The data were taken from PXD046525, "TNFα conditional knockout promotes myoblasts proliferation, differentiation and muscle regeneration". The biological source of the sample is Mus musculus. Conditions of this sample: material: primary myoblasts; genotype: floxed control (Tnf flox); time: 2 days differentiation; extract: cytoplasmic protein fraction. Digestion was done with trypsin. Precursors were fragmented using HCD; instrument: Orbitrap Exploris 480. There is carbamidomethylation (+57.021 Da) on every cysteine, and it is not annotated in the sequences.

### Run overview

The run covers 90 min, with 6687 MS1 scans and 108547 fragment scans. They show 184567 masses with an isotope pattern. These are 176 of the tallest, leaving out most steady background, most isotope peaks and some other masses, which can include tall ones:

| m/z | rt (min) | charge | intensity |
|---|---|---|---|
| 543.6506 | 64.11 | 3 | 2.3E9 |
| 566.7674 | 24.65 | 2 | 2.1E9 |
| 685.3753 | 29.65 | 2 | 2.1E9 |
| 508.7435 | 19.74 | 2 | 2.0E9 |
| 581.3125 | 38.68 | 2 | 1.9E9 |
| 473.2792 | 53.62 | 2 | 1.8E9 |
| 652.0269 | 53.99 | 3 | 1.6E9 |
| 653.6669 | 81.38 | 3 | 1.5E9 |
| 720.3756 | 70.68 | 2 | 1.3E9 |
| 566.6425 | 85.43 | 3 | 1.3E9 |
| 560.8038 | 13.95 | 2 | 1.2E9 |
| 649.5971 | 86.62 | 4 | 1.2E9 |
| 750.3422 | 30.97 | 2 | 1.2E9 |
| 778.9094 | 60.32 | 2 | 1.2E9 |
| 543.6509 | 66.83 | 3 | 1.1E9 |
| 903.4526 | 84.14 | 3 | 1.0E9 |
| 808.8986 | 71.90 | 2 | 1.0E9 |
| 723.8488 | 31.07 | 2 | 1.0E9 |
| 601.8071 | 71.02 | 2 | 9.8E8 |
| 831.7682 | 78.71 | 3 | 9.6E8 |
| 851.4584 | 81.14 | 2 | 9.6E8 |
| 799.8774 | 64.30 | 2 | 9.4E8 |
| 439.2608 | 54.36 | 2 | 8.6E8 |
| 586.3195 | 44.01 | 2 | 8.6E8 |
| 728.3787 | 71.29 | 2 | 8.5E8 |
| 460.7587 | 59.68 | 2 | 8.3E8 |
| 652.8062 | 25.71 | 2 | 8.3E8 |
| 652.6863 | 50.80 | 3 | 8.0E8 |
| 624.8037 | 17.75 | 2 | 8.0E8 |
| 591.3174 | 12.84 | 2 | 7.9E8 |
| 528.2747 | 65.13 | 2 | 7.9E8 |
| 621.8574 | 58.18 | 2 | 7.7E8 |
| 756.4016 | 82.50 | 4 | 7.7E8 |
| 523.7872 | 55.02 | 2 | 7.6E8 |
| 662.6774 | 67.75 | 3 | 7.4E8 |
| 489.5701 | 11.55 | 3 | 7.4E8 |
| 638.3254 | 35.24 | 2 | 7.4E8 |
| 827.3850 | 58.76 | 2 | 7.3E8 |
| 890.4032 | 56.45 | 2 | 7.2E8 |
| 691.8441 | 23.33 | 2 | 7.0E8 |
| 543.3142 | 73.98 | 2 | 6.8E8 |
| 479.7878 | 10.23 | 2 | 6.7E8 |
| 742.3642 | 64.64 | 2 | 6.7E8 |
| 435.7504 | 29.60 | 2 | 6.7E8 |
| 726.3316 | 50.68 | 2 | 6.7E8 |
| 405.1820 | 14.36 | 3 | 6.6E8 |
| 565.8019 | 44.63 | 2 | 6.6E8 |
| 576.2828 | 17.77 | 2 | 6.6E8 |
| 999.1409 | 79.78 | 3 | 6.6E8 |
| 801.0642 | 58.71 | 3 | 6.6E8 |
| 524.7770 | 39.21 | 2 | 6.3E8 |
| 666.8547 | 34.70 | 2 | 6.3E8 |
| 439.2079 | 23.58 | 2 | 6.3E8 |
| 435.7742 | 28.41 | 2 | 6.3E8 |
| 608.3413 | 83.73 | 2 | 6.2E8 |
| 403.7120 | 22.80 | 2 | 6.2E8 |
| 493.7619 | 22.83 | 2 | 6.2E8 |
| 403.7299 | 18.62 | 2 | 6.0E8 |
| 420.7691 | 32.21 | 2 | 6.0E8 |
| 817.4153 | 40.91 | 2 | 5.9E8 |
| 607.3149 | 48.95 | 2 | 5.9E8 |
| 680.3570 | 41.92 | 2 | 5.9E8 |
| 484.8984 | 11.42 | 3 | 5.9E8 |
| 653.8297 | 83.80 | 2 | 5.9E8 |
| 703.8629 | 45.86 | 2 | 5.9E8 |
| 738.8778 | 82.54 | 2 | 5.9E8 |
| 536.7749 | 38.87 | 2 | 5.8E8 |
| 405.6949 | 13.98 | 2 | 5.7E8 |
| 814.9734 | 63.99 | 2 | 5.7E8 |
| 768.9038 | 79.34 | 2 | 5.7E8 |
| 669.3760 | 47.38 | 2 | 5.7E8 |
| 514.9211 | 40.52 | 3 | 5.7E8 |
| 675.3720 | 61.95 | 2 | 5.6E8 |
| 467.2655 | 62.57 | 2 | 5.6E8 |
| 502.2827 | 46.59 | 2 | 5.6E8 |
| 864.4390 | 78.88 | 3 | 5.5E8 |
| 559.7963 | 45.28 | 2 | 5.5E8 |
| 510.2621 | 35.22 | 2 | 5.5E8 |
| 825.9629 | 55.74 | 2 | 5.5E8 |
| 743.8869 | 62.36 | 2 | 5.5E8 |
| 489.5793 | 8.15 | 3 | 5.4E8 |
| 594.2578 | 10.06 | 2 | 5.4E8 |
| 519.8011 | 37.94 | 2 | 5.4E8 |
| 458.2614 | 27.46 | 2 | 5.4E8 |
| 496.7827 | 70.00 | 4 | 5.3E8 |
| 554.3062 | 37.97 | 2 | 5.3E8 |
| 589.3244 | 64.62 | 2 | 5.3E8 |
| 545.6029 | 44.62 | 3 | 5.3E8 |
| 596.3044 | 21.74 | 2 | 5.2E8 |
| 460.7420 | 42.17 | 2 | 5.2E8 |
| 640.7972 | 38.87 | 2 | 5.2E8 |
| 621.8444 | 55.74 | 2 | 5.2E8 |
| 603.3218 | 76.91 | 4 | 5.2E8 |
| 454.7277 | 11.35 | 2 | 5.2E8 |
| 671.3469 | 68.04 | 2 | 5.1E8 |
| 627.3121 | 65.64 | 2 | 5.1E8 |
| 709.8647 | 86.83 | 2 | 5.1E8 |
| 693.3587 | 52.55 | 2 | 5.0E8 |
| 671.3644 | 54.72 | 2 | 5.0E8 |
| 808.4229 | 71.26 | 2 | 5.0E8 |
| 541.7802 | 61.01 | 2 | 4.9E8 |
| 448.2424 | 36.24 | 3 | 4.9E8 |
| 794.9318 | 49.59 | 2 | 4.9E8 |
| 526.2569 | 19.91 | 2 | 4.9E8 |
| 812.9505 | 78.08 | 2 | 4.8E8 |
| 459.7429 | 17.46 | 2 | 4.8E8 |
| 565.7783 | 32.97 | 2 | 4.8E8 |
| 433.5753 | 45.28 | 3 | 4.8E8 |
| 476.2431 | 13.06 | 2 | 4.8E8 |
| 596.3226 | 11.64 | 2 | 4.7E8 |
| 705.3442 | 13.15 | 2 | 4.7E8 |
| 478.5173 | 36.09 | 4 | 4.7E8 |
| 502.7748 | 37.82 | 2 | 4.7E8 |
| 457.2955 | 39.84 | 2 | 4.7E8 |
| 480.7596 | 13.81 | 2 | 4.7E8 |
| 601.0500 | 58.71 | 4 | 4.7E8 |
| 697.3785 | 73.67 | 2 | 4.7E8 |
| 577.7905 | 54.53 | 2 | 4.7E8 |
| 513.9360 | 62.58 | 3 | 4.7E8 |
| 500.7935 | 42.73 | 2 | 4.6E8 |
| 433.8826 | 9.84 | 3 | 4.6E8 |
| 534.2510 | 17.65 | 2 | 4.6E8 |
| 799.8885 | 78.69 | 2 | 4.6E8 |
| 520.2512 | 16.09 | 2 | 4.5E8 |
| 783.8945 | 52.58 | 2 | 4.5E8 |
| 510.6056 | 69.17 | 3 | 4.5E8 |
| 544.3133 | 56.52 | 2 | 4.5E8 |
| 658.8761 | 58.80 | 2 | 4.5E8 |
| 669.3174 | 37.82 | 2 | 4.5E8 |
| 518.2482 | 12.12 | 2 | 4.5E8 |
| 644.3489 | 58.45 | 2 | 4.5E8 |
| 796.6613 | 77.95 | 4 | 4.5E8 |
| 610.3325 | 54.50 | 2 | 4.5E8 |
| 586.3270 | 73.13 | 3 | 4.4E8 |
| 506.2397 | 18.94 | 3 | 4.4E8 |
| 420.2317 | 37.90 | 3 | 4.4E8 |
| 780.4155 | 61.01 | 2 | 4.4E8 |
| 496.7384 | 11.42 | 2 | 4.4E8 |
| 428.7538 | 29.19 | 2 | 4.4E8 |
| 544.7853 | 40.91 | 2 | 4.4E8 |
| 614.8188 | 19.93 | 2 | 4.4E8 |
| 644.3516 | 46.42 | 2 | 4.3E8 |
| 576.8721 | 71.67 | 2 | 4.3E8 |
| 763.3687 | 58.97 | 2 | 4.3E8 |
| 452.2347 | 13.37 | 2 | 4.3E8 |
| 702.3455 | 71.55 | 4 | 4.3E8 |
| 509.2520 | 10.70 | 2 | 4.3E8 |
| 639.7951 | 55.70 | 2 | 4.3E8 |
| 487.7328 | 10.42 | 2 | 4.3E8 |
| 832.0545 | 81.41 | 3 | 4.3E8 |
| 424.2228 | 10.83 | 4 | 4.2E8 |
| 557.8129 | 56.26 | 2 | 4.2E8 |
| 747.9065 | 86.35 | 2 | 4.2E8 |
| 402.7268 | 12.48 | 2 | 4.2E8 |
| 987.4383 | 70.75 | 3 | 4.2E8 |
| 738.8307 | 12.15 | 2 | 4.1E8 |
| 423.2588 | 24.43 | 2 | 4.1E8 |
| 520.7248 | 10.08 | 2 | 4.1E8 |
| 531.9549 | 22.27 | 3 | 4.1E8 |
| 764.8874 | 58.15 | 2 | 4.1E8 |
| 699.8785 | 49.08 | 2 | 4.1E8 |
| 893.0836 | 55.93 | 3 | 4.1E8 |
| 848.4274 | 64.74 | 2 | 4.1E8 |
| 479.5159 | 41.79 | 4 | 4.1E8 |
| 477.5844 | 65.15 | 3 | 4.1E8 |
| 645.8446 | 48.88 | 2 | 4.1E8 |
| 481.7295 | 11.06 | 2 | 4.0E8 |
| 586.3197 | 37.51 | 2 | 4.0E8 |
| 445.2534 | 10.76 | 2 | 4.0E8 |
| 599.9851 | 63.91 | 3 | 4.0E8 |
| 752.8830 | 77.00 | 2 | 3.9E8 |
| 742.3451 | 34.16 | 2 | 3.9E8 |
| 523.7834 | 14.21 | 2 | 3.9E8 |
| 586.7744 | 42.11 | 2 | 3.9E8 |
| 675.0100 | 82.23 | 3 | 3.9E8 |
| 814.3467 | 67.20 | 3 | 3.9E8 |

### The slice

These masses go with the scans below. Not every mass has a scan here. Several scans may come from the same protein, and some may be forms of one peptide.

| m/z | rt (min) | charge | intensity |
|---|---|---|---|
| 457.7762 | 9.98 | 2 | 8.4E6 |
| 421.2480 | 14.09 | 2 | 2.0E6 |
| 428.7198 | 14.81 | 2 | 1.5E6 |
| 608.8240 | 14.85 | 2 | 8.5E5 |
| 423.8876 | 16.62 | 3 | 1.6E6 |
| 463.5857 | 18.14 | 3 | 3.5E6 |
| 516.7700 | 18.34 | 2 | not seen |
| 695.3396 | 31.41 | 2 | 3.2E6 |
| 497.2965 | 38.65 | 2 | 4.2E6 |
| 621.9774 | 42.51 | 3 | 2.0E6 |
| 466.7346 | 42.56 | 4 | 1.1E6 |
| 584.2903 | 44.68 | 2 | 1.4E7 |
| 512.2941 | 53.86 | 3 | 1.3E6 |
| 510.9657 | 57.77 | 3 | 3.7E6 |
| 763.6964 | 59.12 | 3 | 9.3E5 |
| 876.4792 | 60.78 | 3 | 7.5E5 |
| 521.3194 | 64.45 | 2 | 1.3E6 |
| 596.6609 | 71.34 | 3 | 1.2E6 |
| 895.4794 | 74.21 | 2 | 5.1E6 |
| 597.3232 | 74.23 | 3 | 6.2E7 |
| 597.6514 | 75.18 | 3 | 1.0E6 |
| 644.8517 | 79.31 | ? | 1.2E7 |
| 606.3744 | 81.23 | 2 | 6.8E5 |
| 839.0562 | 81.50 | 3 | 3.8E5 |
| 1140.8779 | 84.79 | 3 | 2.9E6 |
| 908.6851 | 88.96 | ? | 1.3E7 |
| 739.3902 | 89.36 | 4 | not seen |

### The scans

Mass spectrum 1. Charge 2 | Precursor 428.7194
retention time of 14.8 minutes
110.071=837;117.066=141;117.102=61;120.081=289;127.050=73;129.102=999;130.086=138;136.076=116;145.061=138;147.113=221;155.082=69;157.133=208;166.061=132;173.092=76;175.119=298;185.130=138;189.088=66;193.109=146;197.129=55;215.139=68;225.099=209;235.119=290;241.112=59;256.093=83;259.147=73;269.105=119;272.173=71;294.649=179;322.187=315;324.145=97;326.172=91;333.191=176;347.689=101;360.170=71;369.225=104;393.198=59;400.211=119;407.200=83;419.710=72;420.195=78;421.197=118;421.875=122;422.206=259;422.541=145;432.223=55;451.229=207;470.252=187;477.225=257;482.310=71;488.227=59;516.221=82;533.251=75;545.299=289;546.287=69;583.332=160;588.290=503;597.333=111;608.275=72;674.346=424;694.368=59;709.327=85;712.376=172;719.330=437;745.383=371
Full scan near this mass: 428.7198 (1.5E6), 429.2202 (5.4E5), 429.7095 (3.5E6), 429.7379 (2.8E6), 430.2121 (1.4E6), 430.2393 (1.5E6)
Likeliest peptide: GSELHWK
Confidence: 0.99
Close rivals: none close
Annotation: 110.071 = imm. H, 117.066 = a2, 127.050 = b2-H2O, 129.102 = y1-H2O, 130.086 = y1-NH3, 145.061 = b2, 147.113 = y1, 256.093 = b3-H2O, 333.191 = y2, 347.689 = y5-H2O^2, 400.211 = y6^2, 419.710 = prec-H2O^2, 470.252 = y3, 583.332 = y4, 694.368 = y5-H2O, 712.376 = y5

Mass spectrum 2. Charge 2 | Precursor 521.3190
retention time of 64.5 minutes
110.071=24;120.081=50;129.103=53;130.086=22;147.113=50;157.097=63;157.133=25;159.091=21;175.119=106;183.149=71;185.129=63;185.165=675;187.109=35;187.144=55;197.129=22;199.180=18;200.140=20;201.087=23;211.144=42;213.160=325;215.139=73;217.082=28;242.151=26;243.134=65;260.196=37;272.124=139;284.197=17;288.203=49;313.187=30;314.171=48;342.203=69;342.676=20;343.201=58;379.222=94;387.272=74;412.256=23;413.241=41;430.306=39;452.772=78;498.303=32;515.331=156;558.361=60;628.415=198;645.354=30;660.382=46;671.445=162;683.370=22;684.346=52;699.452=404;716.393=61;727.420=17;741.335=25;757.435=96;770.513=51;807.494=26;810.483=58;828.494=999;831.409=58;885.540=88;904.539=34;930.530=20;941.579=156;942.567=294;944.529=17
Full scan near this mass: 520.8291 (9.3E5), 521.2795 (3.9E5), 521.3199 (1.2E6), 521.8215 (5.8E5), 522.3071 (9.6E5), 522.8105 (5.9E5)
Likeliest peptide: VGDVLQAVLK
Confidence: 0.99
Close rivals: none close
Annotation: 129.103 = a2, 130.086 = y1-NH3, 147.113 = y1, 157.097 = b2, 260.196 = y2, 272.124 = b3, 430.306 = y4, 558.361 = y5, 671.445 = y6, 683.370 = b7, 770.513 = y7, 885.540 = y8, 942.567 = y9
Probable co-eluting peptide: VLEALQVLR, charge 2, m/z 520.83; its peaks: 175.119 = y1, 213.160 = b2, 288.203 = y2, 342.203 = b3, 387.272 = y3, 413.241 = b4, 515.331 = y4, 628.415 = y5, 699.452 = y6, 828.494 = y7, 941.579 = y8

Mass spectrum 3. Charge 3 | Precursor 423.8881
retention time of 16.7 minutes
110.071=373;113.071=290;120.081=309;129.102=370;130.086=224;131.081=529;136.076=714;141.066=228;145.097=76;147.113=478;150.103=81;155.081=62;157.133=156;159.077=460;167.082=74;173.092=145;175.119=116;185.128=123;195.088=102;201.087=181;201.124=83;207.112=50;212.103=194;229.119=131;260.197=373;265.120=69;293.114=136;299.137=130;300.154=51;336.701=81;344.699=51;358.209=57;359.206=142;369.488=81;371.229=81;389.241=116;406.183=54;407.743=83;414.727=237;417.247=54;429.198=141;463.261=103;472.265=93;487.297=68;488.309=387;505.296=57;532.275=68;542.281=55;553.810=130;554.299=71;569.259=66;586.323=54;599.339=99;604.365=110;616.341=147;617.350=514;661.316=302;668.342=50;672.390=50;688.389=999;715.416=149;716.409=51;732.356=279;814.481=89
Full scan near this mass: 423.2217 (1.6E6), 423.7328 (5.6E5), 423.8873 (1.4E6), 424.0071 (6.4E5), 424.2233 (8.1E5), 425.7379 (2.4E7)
Likeliest peptide: YYEVVEKPSR
Confidence: 0.99
Close rivals: none close
Annotation: 136.076 = imm. Y, 175.119 = y1, 299.137 = a2, 358.209 = y6^2, 359.206 = y3, 407.743 = y7^2, 463.261 = y8-H2O^2, 472.265 = y8^2, 487.297 = y4, 616.341 = y5, 715.416 = y6, 814.481 = y7

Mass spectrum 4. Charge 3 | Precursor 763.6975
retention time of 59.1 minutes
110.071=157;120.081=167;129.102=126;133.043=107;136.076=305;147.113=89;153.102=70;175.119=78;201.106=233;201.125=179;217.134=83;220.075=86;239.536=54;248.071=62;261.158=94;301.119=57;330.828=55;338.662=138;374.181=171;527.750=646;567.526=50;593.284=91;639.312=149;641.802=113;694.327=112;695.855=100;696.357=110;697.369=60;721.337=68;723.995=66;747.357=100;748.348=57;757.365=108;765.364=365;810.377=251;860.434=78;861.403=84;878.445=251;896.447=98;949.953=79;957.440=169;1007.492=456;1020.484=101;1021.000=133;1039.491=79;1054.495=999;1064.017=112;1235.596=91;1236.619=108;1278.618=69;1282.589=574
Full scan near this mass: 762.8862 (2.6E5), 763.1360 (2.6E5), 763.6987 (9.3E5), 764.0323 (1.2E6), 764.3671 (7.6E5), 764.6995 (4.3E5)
Likeliest peptide: HNLNNTALEPMPFGQESSFR
Confidence: 0.90
Close rivals: none close
Annotation: 110.071 = imm. H, 120.081 = imm. F, 175.119 = y1, 338.662 = b6-H2O^2, 374.181 = b7-H2O^2, 527.750 = y9^2, 593.284 = b5, 641.802 = y11^2, 694.327 = b6, 747.357 = b7-H2O, 748.348 = b7-NH3, 765.364 = b7, 810.377 = y7, 860.434 = b8-H2O, 878.445 = b8, 957.440 = y8, 1007.492 = b9, 1054.495 = y9, 1235.596 = b11, 1282.589 = y11

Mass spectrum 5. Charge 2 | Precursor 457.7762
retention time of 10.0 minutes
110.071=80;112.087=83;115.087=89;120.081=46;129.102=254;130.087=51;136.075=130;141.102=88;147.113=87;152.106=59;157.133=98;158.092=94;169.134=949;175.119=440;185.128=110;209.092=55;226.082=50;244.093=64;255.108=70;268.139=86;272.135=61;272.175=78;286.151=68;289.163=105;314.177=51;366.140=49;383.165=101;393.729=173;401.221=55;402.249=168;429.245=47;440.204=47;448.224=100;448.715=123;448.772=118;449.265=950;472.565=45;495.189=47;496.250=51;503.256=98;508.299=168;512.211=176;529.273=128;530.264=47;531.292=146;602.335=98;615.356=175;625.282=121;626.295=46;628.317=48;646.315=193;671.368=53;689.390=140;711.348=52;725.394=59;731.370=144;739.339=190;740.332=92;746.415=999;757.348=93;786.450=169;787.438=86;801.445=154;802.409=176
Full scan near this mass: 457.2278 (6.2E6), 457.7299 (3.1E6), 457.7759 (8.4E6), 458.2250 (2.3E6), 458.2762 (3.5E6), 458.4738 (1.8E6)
Likeliest peptide: KLAAQEVR
Confidence: 0.65
Close rivals: none close
Annotation: 112.087 = imm. R-NH3, 158.092 = y1-NH3, 175.119 = y1, 393.729 = y7^2, 448.772 = prec-H2O^2, 449.265 = prec-NH3^2, 531.292 = y4, 602.335 = y5, 786.450 = y7

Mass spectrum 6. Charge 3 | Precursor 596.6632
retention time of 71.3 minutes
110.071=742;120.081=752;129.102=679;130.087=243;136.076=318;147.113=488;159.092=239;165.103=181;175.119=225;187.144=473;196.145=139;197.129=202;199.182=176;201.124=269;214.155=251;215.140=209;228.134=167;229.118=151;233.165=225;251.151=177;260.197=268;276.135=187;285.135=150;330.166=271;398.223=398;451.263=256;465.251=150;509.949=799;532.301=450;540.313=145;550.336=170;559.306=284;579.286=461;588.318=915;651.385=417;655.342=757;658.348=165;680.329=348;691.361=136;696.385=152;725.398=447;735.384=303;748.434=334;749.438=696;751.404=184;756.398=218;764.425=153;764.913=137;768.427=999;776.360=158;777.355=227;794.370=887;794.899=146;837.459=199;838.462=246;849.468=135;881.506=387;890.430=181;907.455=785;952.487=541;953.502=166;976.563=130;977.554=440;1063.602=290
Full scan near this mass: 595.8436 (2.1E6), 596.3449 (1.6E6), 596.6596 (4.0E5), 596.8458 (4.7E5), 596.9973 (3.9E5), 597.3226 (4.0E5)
Likeliest peptide: IFHLDVPQIHVNLDK
Confidence: 0.90
Close rivals: none close
Annotation: 110.071 = imm. H, 120.081 = imm. F, 129.102 = y1-H2O, 130.087 = y1-NH3, 147.113 = y1, 233.165 = a2, 398.223 = b3, 509.949 = y13^3, 532.301 = b9^2, 725.398 = b6, 764.425 = y13^2, 838.462 = y7, 1063.602 = b9

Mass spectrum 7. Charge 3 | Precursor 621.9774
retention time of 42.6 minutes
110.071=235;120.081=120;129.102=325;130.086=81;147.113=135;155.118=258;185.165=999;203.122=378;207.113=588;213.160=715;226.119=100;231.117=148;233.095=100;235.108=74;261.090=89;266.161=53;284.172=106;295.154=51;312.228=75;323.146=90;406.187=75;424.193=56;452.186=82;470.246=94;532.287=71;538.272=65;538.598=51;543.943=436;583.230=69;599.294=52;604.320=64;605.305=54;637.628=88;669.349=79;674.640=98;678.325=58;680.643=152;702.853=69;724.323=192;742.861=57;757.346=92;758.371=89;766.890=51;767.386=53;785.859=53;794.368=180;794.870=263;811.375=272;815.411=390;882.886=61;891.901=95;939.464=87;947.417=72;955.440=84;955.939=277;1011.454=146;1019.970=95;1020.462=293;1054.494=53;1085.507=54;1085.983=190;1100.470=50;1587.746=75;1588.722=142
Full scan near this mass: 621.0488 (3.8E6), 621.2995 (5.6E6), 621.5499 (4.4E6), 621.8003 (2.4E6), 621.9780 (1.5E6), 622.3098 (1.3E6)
Likeliest peptide: SFPQENEHLLHWAQK
Confidence: 0.90
Close rivals: none close
Annotation: 110.071 = imm. H, 120.081 = imm. F, 129.102 = y1-H2O, 130.086 = y1-NH3, 147.113 = y1, 207.113 = a2, 235.108 = b2, 532.287 = y4, 543.943 = y13^3, 669.349 = y5, 702.853 = y11^2, 758.371 = y12-NH3^2, 766.890 = y12^2, 767.386 = y12^2+i, 815.411 = y13^2
Probable co-eluting peptide: VLVMEGAGHPCYLDKPDEWHK, charge 4, m/z 621.05; its peaks: 213.160 = b2, 284.172 = y2, 312.228 = b3, 599.294 = y4, 811.375 = y6, 939.464 = y7, 1054.494 = y8

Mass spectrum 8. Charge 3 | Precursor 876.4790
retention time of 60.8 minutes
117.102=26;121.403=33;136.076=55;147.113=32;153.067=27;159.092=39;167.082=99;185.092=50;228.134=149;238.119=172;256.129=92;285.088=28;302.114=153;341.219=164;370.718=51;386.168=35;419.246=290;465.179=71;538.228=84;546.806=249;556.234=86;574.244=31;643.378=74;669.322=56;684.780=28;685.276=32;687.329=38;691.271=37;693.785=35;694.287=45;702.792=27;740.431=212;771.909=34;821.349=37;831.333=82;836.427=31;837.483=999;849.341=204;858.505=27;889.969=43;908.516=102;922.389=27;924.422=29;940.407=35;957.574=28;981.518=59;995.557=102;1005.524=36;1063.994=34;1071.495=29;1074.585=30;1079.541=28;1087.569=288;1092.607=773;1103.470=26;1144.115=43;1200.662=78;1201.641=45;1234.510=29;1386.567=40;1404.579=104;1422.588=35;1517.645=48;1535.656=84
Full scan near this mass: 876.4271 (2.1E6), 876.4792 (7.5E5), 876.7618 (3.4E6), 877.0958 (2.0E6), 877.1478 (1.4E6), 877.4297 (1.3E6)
Likeliest peptide: VQLLPDHREPEEVQGGVNIALSVK
Confidence: 0.90
Close rivals: none close
Annotation: 147.113 = y1, 228.134 = b2, 341.219 = b3, 771.909 = b13^2, 957.574 = y10, 981.518 = y18^2, 1087.569 = y20^2, 1144.115 = y21^2, 1200.662 = y22^2
Probable co-eluting peptide: WDYPEGTPSGGSSTLPSAPPPASAGLK, charge 3, m/z 876.43; its peaks: 302.114 = b2, 465.179 = b3, 643.378 = y7, 691.271 = b5, 740.431 = y8, 837.483 = y9, 849.341 = b7, 995.557 = y11, 1092.607 = y12, 1234.510 = b12, 1422.588 = b14

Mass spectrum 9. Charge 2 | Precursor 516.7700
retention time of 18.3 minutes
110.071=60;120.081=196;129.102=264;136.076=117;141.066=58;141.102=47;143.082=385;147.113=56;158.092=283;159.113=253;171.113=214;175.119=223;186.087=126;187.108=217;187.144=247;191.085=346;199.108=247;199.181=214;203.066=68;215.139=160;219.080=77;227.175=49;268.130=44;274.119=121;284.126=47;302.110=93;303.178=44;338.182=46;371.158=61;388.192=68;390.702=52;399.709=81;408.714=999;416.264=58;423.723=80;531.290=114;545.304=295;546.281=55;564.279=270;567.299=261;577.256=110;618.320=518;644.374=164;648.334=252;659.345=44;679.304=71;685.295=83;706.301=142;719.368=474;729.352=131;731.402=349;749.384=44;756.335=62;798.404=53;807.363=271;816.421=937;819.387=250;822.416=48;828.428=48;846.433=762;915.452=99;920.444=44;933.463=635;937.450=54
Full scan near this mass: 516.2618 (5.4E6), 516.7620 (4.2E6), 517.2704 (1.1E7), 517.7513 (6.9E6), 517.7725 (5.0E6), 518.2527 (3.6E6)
Likeliest peptide: VSDSVEQLR
Confidence: 0.99
Close rivals: none close
Annotation: 158.092 = y1-NH3, 159.113 = a2, 175.119 = y1, 187.108 = b2, 284.126 = b3-H2O, 371.158 = b4-H2O, 416.264 = y3, 423.723 = y7^2, 545.304 = y4, 644.374 = y5, 731.402 = y6, 828.428 = y7-H2O, 846.433 = y7, 915.452 = y8-H2O, 933.463 = y8
Probable co-eluting peptide: SMPTSGALDR, charge 2, m/z 517.75; its peaks: 219.080 = b2, 531.290 = y5, 618.320 = y6, 719.368 = y7, 816.421 = y8

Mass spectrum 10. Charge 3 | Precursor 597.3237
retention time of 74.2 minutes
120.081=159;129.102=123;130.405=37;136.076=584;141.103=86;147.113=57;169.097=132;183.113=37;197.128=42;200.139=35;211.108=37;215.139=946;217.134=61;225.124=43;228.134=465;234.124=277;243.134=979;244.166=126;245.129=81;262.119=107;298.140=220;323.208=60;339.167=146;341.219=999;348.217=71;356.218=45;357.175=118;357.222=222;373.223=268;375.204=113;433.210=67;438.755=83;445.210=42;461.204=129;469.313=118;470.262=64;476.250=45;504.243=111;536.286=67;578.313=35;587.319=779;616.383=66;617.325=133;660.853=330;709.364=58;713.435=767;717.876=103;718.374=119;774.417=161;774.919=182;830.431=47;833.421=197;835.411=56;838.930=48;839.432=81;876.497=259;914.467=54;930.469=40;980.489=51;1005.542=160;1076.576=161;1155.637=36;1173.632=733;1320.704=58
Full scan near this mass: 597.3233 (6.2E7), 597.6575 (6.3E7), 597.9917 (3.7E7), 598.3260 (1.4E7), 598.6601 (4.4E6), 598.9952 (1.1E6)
Likeliest peptide: IEINFPAEYPFKPPK
Confidence: 0.99
Close rivals: none close
Annotation: 120.081 = imm. F, 129.102 = y1-H2O, 136.076 = imm. Y, 141.103 = internal PA-CO, 147.113 = y1, 169.097 = internal PA, 200.139 = internal IN-CO, 215.139 = a2, 217.134 = internal FP-CO, 225.124 = b2-H2O, 228.134 = internal IN, 234.124 = internal NF-CO, 243.134 = b2, 244.166 = y2, 245.129 = internal FP, 262.119 = internal NF, 298.140 = internal PAE, 323.208 = y3-H2O, 339.167 = internal EIN-H2O, 341.219 = y3, 356.218 = b3, 357.175 = internal EIN, 357.222 = y6^2, 373.223 = internal PFK, 375.204 = internal INF, 438.755 = y7^2, 445.210 = internal FPAE, 461.204 = internal PAEY, 469.313 = y4, 470.262 = b4, 504.243 = internal EINF, 536.286 = internal YPFK, 578.313 = y10-H2O^2, 587.319 = y10^2, 616.383 = y5, 617.325 = b5, 660.853 = y11^2, 709.364 = y12-NH3^2, 713.435 = y6, 717.876 = y12^2, 718.374 = y12^2+i, 774.417 = y13^2, 774.919 = y13^2+i, 830.431 = y14-NH3^2, 876.497 = y7, 914.467 = b8, 1005.542 = y8, 1076.576 = y9, 1173.632 = y10, 1320.704 = y11

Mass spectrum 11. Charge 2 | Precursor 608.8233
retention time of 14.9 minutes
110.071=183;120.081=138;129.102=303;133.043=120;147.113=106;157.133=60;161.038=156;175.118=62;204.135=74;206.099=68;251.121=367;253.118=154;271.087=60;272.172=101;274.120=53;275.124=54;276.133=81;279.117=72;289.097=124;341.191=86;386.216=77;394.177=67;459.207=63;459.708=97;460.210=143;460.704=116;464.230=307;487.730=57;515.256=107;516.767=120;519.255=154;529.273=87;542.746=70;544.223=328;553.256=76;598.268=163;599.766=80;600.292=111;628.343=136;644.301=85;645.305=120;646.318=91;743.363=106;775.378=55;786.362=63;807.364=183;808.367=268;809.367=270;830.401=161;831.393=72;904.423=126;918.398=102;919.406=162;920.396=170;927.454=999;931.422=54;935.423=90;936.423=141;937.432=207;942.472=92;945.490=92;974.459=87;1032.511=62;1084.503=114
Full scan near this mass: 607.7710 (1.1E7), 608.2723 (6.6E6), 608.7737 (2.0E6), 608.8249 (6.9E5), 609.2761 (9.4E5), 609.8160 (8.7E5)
Likeliest peptide: ALKEEGN(deam)DLVK
Confidence: 0.70
Close rivals: none close
Annotation: 129.102 = y1-H2O, 147.113 = y1, 157.133 = a2, 516.767 = y9^2, 628.343 = b6, 743.363 = b7, 775.378 = y7, 904.423 = y8, 1032.511 = y9

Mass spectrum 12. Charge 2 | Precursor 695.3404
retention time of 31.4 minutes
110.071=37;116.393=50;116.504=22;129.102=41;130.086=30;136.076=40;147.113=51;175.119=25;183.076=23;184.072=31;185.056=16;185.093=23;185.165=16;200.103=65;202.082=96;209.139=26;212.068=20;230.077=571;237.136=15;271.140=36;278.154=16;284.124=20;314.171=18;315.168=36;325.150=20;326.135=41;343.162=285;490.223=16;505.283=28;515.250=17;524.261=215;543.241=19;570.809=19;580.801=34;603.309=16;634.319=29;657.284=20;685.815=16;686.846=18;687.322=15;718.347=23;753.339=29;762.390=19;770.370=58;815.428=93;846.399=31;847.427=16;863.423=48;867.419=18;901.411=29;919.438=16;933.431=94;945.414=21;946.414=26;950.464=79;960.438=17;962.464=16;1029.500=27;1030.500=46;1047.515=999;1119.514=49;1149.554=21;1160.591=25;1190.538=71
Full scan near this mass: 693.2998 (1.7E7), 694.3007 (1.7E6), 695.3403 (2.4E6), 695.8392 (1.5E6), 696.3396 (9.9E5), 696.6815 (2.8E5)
Likeliest peptide: NDIPSTQENLMK
Confidence: 0.99
Close rivals: none close
Annotation: 129.102 = y1-H2O, 130.086 = y1-NH3, 147.113 = y1, 185.093 = internal PS, 202.082 = a2, 212.068 = b2-H2O, 230.077 = b2, 278.154 = y2, 315.168 = a3, 325.150 = b3-H2O, 326.135 = b3-NH3, 343.162 = b3, 505.283 = y4, 515.250 = y9-H2O^2, 524.261 = y9^2, 543.241 = internal PSTQE, 580.801 = y10^2, 634.319 = y5, 657.284 = internal PSTQEN, 762.390 = y6, 846.399 = y7-NH3, 863.423 = y7, 933.431 = y8-NH3, 950.464 = y8, 1029.500 = y9-H2O, 1030.500 = y9-NH3, 1047.515 = y9, 1160.591 = y10
Probable co-eluting peptide: AQAWSQDIAEDR, charge 2, m/z 695.33; its peaks: 175.119 = y1, 200.103 = b2, 271.140 = b3, 490.223 = y4, 603.309 = y5, 1119.514 = y9, 1190.538 = y10

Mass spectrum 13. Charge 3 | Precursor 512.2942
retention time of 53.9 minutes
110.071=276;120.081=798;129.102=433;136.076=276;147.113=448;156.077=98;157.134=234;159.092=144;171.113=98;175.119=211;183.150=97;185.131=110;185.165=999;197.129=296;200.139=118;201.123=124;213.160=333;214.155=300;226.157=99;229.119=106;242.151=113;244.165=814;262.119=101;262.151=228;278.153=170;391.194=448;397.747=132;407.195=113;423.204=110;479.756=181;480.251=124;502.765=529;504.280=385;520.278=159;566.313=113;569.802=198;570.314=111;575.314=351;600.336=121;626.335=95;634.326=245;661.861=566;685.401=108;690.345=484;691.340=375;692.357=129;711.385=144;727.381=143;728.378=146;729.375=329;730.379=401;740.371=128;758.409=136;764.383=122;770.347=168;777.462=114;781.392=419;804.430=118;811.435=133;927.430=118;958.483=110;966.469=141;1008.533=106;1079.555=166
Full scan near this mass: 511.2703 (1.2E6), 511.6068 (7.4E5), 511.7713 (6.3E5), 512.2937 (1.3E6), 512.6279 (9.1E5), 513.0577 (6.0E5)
Likeliest peptide: IVALMETHSPVLPK
Confidence: 0.99
Close rivals: none close
Annotation: 110.071 = imm. H, 129.102 = y1-H2O, 147.113 = y1, 185.165 = a2, 213.160 = b2, 226.157 = y2-H2O, 244.165 = y2, 504.280 = y9^2, 569.802 = y10^2, 661.861 = y12^2, 758.409 = b7, 777.462 = y7, 1079.555 = b10
Probable co-eluting peptide: KTLQEEIDALESR, charge 3, m/z 511.27; its peaks: 175.119 = y1, 262.151 = y2, 391.194 = y3, 575.314 = y5, 600.336 = b5, 690.345 = y6, 729.375 = b6

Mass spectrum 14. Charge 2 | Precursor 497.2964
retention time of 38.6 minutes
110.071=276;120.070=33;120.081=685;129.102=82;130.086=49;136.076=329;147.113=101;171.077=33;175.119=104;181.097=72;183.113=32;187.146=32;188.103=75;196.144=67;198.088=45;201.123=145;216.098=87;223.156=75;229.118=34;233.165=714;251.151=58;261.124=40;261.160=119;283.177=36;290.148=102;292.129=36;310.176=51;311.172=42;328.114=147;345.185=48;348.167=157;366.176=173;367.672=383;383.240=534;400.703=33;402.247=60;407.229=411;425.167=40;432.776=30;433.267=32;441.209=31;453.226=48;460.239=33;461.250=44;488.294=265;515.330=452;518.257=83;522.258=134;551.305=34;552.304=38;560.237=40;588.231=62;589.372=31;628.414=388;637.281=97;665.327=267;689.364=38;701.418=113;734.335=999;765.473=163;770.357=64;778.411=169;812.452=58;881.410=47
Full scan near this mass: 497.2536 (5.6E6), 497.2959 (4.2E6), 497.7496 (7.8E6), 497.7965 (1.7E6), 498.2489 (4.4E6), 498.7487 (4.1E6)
Likeliest peptide: EVHILNLR
Confidence: 0.99
Close rivals: none close
Annotation: 110.071 = imm. H, 175.119 = y1, 201.123 = a2, 229.118 = b2, 345.185 = b6-NH3^2, 348.167 = b3-H2O, 366.176 = b3, 383.240 = y6^2, 402.247 = y3, 432.776 = y7^2, 461.250 = b4-H2O, 488.294 = prec-H2O^2, 515.330 = y4, 628.414 = y5, 689.364 = b6-NH3, 765.473 = y6

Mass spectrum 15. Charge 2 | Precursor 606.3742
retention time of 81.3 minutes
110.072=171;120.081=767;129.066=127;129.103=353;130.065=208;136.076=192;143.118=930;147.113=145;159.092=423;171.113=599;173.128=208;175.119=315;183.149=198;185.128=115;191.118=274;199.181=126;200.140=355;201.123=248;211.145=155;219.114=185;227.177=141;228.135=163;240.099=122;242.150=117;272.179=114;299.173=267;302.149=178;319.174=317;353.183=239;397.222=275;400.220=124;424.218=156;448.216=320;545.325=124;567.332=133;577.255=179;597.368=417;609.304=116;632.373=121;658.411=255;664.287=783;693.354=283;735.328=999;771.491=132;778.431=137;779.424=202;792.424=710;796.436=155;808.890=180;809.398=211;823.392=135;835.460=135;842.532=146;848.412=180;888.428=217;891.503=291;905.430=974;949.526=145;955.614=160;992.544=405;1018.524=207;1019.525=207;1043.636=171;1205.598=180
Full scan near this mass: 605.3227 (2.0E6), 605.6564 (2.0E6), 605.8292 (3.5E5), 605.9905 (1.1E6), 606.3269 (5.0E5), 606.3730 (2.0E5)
Likeliest peptide: QQLAILADLVK
Confidence: 0.90
Close rivals: none close
Annotation: 129.103 = y1-H2O, 147.113 = y1, 240.099 = b2-NH3, 353.183 = b3-NH3, 424.218 = b4-NH3, 545.325 = y5, 597.368 = prec-H2O^2, 658.411 = y6, 771.491 = y7, 835.460 = b8-H2O, 842.532 = y8, 949.526 = b9-NH3, 955.614 = y9
Probable co-eluting peptide: GLQTPLWIGLASEEGSR, charge 3, m/z 605.32; its peaks: 171.113 = b2, 175.119 = y1, 299.173 = b3, 319.174 = y3, 400.220 = b4, 448.216 = y4, 577.255 = y5, 664.287 = y6, 735.328 = y7, 796.436 = b7, 848.412 = y8, 905.430 = y9

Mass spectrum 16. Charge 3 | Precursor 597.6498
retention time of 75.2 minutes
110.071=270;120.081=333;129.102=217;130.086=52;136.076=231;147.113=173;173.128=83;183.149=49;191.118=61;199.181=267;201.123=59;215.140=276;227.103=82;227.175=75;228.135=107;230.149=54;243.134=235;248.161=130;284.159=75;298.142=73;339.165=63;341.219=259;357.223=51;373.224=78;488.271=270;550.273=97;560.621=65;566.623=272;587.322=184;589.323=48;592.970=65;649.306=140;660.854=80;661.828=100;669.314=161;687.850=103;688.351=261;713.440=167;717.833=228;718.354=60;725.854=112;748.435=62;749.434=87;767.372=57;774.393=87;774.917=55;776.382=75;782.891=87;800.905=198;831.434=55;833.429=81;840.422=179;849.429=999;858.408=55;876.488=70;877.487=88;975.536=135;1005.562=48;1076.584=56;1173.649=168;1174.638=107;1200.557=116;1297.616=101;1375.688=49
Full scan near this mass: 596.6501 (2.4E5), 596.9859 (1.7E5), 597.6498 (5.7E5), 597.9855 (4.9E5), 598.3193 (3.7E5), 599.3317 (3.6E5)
Against scan 10, the neutral mass is about 0.98 Da heavier. The peaks in common include that scan's y3, y6, y6^2, y7, y9, y10, y10^2 and y11^2. Moved by the same mass, divided by the ion's charge: scan 10's y12^2 to 718.354, y13^2 to 774.917.
Likeliest peptide: IEIN(deam)FPAEYPFKPPK
Confidence: 0.98
Close rivals: none close
Annotation: 120.081 = imm. F, 129.102 = y1-H2O, 130.086 = y1-NH3, 136.076 = imm. Y, 147.113 = y1, 215.140 = a2, 243.134 = b2, 298.142 = internal PAE, 341.219 = y3, 357.223 = y6^2, 373.224 = internal PFK, 587.322 = y10^2, 660.854 = y11^2, 713.440 = y6, 718.354 = y12^2, 725.854 = b12^2, 774.393 = b13^2, 774.917 = y13^2, 876.488 = y7, 1076.584 = y9, 1173.649 = y10

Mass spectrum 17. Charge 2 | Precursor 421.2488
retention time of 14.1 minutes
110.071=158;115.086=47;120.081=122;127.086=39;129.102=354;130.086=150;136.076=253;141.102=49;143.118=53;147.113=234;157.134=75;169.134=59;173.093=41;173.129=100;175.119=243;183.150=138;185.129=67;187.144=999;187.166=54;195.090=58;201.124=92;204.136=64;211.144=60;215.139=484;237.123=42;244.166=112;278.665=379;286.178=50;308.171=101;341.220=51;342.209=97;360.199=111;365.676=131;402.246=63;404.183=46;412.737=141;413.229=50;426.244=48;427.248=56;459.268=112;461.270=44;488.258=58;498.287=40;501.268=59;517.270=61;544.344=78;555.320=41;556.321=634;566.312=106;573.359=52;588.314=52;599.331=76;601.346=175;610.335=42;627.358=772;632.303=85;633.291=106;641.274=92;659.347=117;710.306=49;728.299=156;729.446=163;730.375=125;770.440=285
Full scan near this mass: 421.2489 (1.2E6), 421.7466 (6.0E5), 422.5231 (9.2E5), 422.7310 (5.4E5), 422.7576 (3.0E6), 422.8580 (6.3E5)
Likeliest peptide: TIAPVANR
Confidence: 0.98
Close rivals: none close
Annotation: 157.134 = internal IA-CO, 175.119 = y1, 185.129 = internal IA, 187.144 = a2, 215.139 = b2, 278.665 = y5^2, 286.178 = b3, 360.199 = y3, 412.737 = prec-NH3^2, 459.268 = y4, 556.321 = y5, 610.335 = y6-NH3, 627.358 = y6

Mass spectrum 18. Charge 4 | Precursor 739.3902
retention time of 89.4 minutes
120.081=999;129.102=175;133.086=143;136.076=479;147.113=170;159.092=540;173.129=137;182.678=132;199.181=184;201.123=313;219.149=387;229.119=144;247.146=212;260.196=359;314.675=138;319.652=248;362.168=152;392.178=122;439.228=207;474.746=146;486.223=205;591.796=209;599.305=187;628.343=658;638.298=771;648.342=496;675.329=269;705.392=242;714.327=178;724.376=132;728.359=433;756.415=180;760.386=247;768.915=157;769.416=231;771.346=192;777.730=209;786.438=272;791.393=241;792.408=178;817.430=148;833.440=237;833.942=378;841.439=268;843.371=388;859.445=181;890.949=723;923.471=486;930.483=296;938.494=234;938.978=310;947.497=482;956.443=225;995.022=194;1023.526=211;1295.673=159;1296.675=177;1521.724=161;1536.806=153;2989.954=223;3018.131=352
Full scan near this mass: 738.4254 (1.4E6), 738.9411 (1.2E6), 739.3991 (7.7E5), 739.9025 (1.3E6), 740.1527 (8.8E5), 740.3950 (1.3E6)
Likeliest peptide: VFDMLTVAALIDEQILCVHGGLSPDIK
Confidence: 0.90
Close rivals: none close
Annotation: 120.081 = imm. F, 129.102 = y1-H2O, 147.113 = y1, 173.129 = internal TV-CO, 201.123 = internal TV, 219.149 = a2, 229.119 = internal ID, 247.146 = b2, 260.196 = y2, 362.168 = b3, 486.223 = internal IDEQ, 591.796 = y11^2, 648.342 = y12^2, 760.386 = y14-NH3^2, 768.915 = y14^2, 769.416 = y8-NH3, 786.438 = y8, 833.440 = y15^2, 833.942 = y15^2+i, 859.445 = b8-H2O, 890.949 = y16^2, 930.483 = b9-H2O, 938.494 = y17-H2O^2, 938.978 = y17-NH3^2, 947.497 = y17^2, 995.022 = y18-H2O^2, 1295.673 = y12, 1296.675 = y12+i, 1536.806 = y14

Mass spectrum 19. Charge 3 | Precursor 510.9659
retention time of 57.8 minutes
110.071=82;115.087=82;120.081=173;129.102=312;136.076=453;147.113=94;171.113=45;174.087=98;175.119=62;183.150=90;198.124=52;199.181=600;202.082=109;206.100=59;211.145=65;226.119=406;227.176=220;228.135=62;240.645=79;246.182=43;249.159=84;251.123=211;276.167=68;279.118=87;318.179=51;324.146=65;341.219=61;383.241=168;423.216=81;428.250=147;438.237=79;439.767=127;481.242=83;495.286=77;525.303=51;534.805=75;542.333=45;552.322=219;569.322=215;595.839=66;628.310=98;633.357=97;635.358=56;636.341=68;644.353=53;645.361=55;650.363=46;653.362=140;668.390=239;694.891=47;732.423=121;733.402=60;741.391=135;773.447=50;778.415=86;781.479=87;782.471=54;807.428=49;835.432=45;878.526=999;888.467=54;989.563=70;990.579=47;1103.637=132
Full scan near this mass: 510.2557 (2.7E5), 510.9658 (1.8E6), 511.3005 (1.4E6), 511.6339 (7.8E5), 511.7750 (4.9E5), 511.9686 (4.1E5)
Likeliest peptide: LLNSPQPLVWHVK
Confidence: 0.99
Close rivals: none close
Annotation: 110.071 = imm. H, 129.102 = y1-H2O, 147.113 = y1, 174.087 = internal NS-CO, 183.150 = internal PL-CO, 198.124 = internal PQ-CO, 199.181 = a2, 202.082 = internal NS, 211.145 = internal PL, 226.119 = internal PQ, 227.176 = b2, 228.135 = internal LN, 246.182 = y2, 324.146 = internal WH, 341.219 = b3, 383.241 = y3, 423.216 = internal VWH, 428.250 = b4, 439.767 = y7^2, 495.286 = y8-NH3^2, 525.303 = b5, 552.322 = y9^2, 569.322 = y4, 595.839 = y10^2, 635.358 = b6-H2O, 636.341 = b6-NH3, 644.353 = y11-NH3^2, 653.362 = b6, 668.390 = y5, 732.423 = internal PLVWHV, 781.479 = y6, 878.526 = y7, 989.563 = y8-NH3, 1103.637 = y9

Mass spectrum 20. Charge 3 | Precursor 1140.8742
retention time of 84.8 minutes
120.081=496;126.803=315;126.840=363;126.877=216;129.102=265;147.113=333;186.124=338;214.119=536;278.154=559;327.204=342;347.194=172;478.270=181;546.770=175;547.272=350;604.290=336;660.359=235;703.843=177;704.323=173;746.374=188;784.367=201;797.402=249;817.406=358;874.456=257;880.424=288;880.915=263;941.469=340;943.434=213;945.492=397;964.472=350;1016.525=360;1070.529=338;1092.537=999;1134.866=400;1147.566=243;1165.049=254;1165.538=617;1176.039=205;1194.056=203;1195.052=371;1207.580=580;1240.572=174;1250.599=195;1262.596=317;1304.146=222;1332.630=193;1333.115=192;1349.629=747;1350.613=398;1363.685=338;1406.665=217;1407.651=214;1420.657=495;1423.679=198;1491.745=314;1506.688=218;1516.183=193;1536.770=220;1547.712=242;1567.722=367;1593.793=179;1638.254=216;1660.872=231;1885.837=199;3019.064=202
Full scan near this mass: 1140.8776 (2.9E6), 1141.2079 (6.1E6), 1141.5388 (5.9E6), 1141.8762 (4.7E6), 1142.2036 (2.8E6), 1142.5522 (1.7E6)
Likeliest peptide: NVLPALSHSDESIQTCTFASDMAADVIAEAEK
Confidence: 0.99
Close rivals: none close
Annotation: 120.081 = imm. F, 129.102 = y1-H2O, 147.113 = y1, 186.124 = a2, 214.119 = b2, 327.204 = b3, 347.194 = y3, 478.270 = b5-NH3, 547.272 = y5, 660.359 = y6, 746.374 = b14^2, 784.367 = y15^2, 874.456 = y8, 945.492 = y9, 1016.525 = y10, 1134.866 = prec-H2O^3, 1147.566 = y11, 1194.056 = y22^2, 1250.599 = b12, 1262.596 = y12, 1349.629 = y13, 1363.685 = b13, 1420.657 = y14, 1491.745 = b14, 1547.712 = y29^2, 1567.722 = y15

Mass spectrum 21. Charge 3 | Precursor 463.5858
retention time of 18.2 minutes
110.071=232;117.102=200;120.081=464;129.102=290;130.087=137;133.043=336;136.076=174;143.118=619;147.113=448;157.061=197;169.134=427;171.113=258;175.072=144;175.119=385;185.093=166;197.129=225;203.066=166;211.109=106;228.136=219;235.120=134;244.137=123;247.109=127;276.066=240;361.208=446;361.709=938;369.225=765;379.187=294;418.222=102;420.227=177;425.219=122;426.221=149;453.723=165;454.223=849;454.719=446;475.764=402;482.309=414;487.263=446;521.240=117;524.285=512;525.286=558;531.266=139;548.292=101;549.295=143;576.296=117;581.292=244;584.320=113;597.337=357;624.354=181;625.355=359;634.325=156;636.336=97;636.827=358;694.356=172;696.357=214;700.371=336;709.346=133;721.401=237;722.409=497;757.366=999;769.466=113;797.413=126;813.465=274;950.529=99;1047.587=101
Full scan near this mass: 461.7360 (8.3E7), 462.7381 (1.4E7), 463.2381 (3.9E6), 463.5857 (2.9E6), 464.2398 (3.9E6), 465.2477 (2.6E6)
Likeliest peptide: VQNPHLNVPSQR
Confidence: 0.99
Close rivals: none close
Annotation: 110.071 = imm. H, 175.119 = y1, 211.109 = b2-NH3, 228.136 = b2, 244.137 = y4^2, 475.764 = y8^2, 487.263 = y4, 524.285 = y9^2, 576.296 = b5, 636.336 = y11-H2O^2, 636.827 = y11-NH3^2, 700.371 = y6, 813.465 = y7, 950.529 = y8, 1047.587 = y9

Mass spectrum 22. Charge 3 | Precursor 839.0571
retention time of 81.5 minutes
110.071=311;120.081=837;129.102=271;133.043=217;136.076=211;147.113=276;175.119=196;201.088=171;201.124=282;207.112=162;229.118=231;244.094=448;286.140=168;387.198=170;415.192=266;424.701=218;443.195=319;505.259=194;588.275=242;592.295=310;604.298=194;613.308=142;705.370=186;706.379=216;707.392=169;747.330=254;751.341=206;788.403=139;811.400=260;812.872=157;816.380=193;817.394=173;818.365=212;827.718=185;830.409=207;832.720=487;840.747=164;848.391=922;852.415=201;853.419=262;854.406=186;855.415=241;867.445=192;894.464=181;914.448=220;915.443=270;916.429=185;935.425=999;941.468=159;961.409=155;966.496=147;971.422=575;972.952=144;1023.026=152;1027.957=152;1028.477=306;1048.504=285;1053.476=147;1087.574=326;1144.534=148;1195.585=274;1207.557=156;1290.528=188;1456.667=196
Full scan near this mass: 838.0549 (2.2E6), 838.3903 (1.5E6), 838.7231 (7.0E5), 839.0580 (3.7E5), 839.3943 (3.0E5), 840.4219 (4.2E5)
Likeliest peptide: ADQDLGFAIQTCFISPYSNPDR
Confidence: 0.99
Close rivals: none close
Annotation: 120.081 = imm. F, 133.043 = imm. C(cam), 136.076 = imm. Y, 175.119 = y1, 286.140 = internal DLG, 387.198 = y3, 424.701 = y7^2, 588.275 = y5, 747.330 = b7, 751.341 = y6, 818.365 = b8, 848.391 = y7, 935.425 = y8, 1048.504 = y9, 1195.585 = y10, 1456.667 = y12

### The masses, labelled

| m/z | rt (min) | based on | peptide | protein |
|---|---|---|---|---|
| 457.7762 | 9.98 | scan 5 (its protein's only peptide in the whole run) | KLAAQEVR (uncertain) | Myo7b, if the peptide is right (rests on one peptide) |
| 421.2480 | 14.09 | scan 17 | TIAPVANR | Tgfbr3 |
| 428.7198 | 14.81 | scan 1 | GSELHWK | Kif1b |
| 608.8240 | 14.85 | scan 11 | ALKEEGN(deam)DLVK (uncertain) | Tomm34, if the peptide is right |
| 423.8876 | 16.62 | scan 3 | YYEVVEKPSR | Akap11 |
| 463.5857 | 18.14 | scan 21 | VQNPHLNVPSQR | Akap11 |
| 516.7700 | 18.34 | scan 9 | VSDSVEQLR | Tomm34 |
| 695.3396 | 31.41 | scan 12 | NDIPSTQENLMK | a variant or close relative of Tgfbr3 |
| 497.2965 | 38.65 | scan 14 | EVHILNLR | Tgfbr3 |
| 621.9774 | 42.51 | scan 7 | SFPQENEHLLHWAQK | Tgfbr3 |
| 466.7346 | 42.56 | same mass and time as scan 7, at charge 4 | SFPQENEHLLHWAQK | Tgfbr3 |
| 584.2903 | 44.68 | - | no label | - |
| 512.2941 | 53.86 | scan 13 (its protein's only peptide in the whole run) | IVALMETHSPVLPK | Anks3 (rests on one peptide) |
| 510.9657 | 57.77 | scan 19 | LLNSPQPLVWHVK | Tgfbr3 |
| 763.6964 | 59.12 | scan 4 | HNLNNTALEPMPFGQESSFR | Akap11 |
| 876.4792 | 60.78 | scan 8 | VQLLPDHREPEEVQGGVNIALSVK | Tgfbr3 |
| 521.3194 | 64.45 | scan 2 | VGDVLQAVLK | Akap11 |
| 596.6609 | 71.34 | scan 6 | IFHLDVPQIHVNLDK | Akap11 |
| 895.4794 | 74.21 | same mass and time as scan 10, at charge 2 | IEINFPAEYPFKPPK | Ube2l3 |
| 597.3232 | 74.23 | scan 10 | IEINFPAEYPFKPPK | Ube2l3 |
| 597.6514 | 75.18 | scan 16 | IEIN(deam)FPAEYPFKPPK | Ube2l3 |
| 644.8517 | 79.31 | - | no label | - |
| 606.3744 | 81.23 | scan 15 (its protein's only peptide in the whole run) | QQLAILADLVK | Entpd7 (rests on one peptide) |
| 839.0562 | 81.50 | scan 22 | ADQDLGFAIQTCFISPYSNPDR | Tgfbr3 |
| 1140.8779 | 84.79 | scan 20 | NVLPALSHSDESIQTCTFASDMAADVIAEAEK | Akap11 |
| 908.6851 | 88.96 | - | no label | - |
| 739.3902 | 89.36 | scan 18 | VFDMLTVAALIDEQILCVHGGLSPDIK | Ppp6c |

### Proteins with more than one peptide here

- Scans 2, 3, 4, 6, 20 and 21: 6 peptides of A kinase anchor protein 11 (Akap11, E9Q777). These scans cover residues 1040-1059, 1220-1263, 1615-1629 and 1850-1869 of its 1894 residues.
- Scans 7, 8, 12, 14, 17, 19 and 22: 7 peptides of Transforming growth factor beta receptor type 3 (Tgfbr3, O88393) or of its close relatives.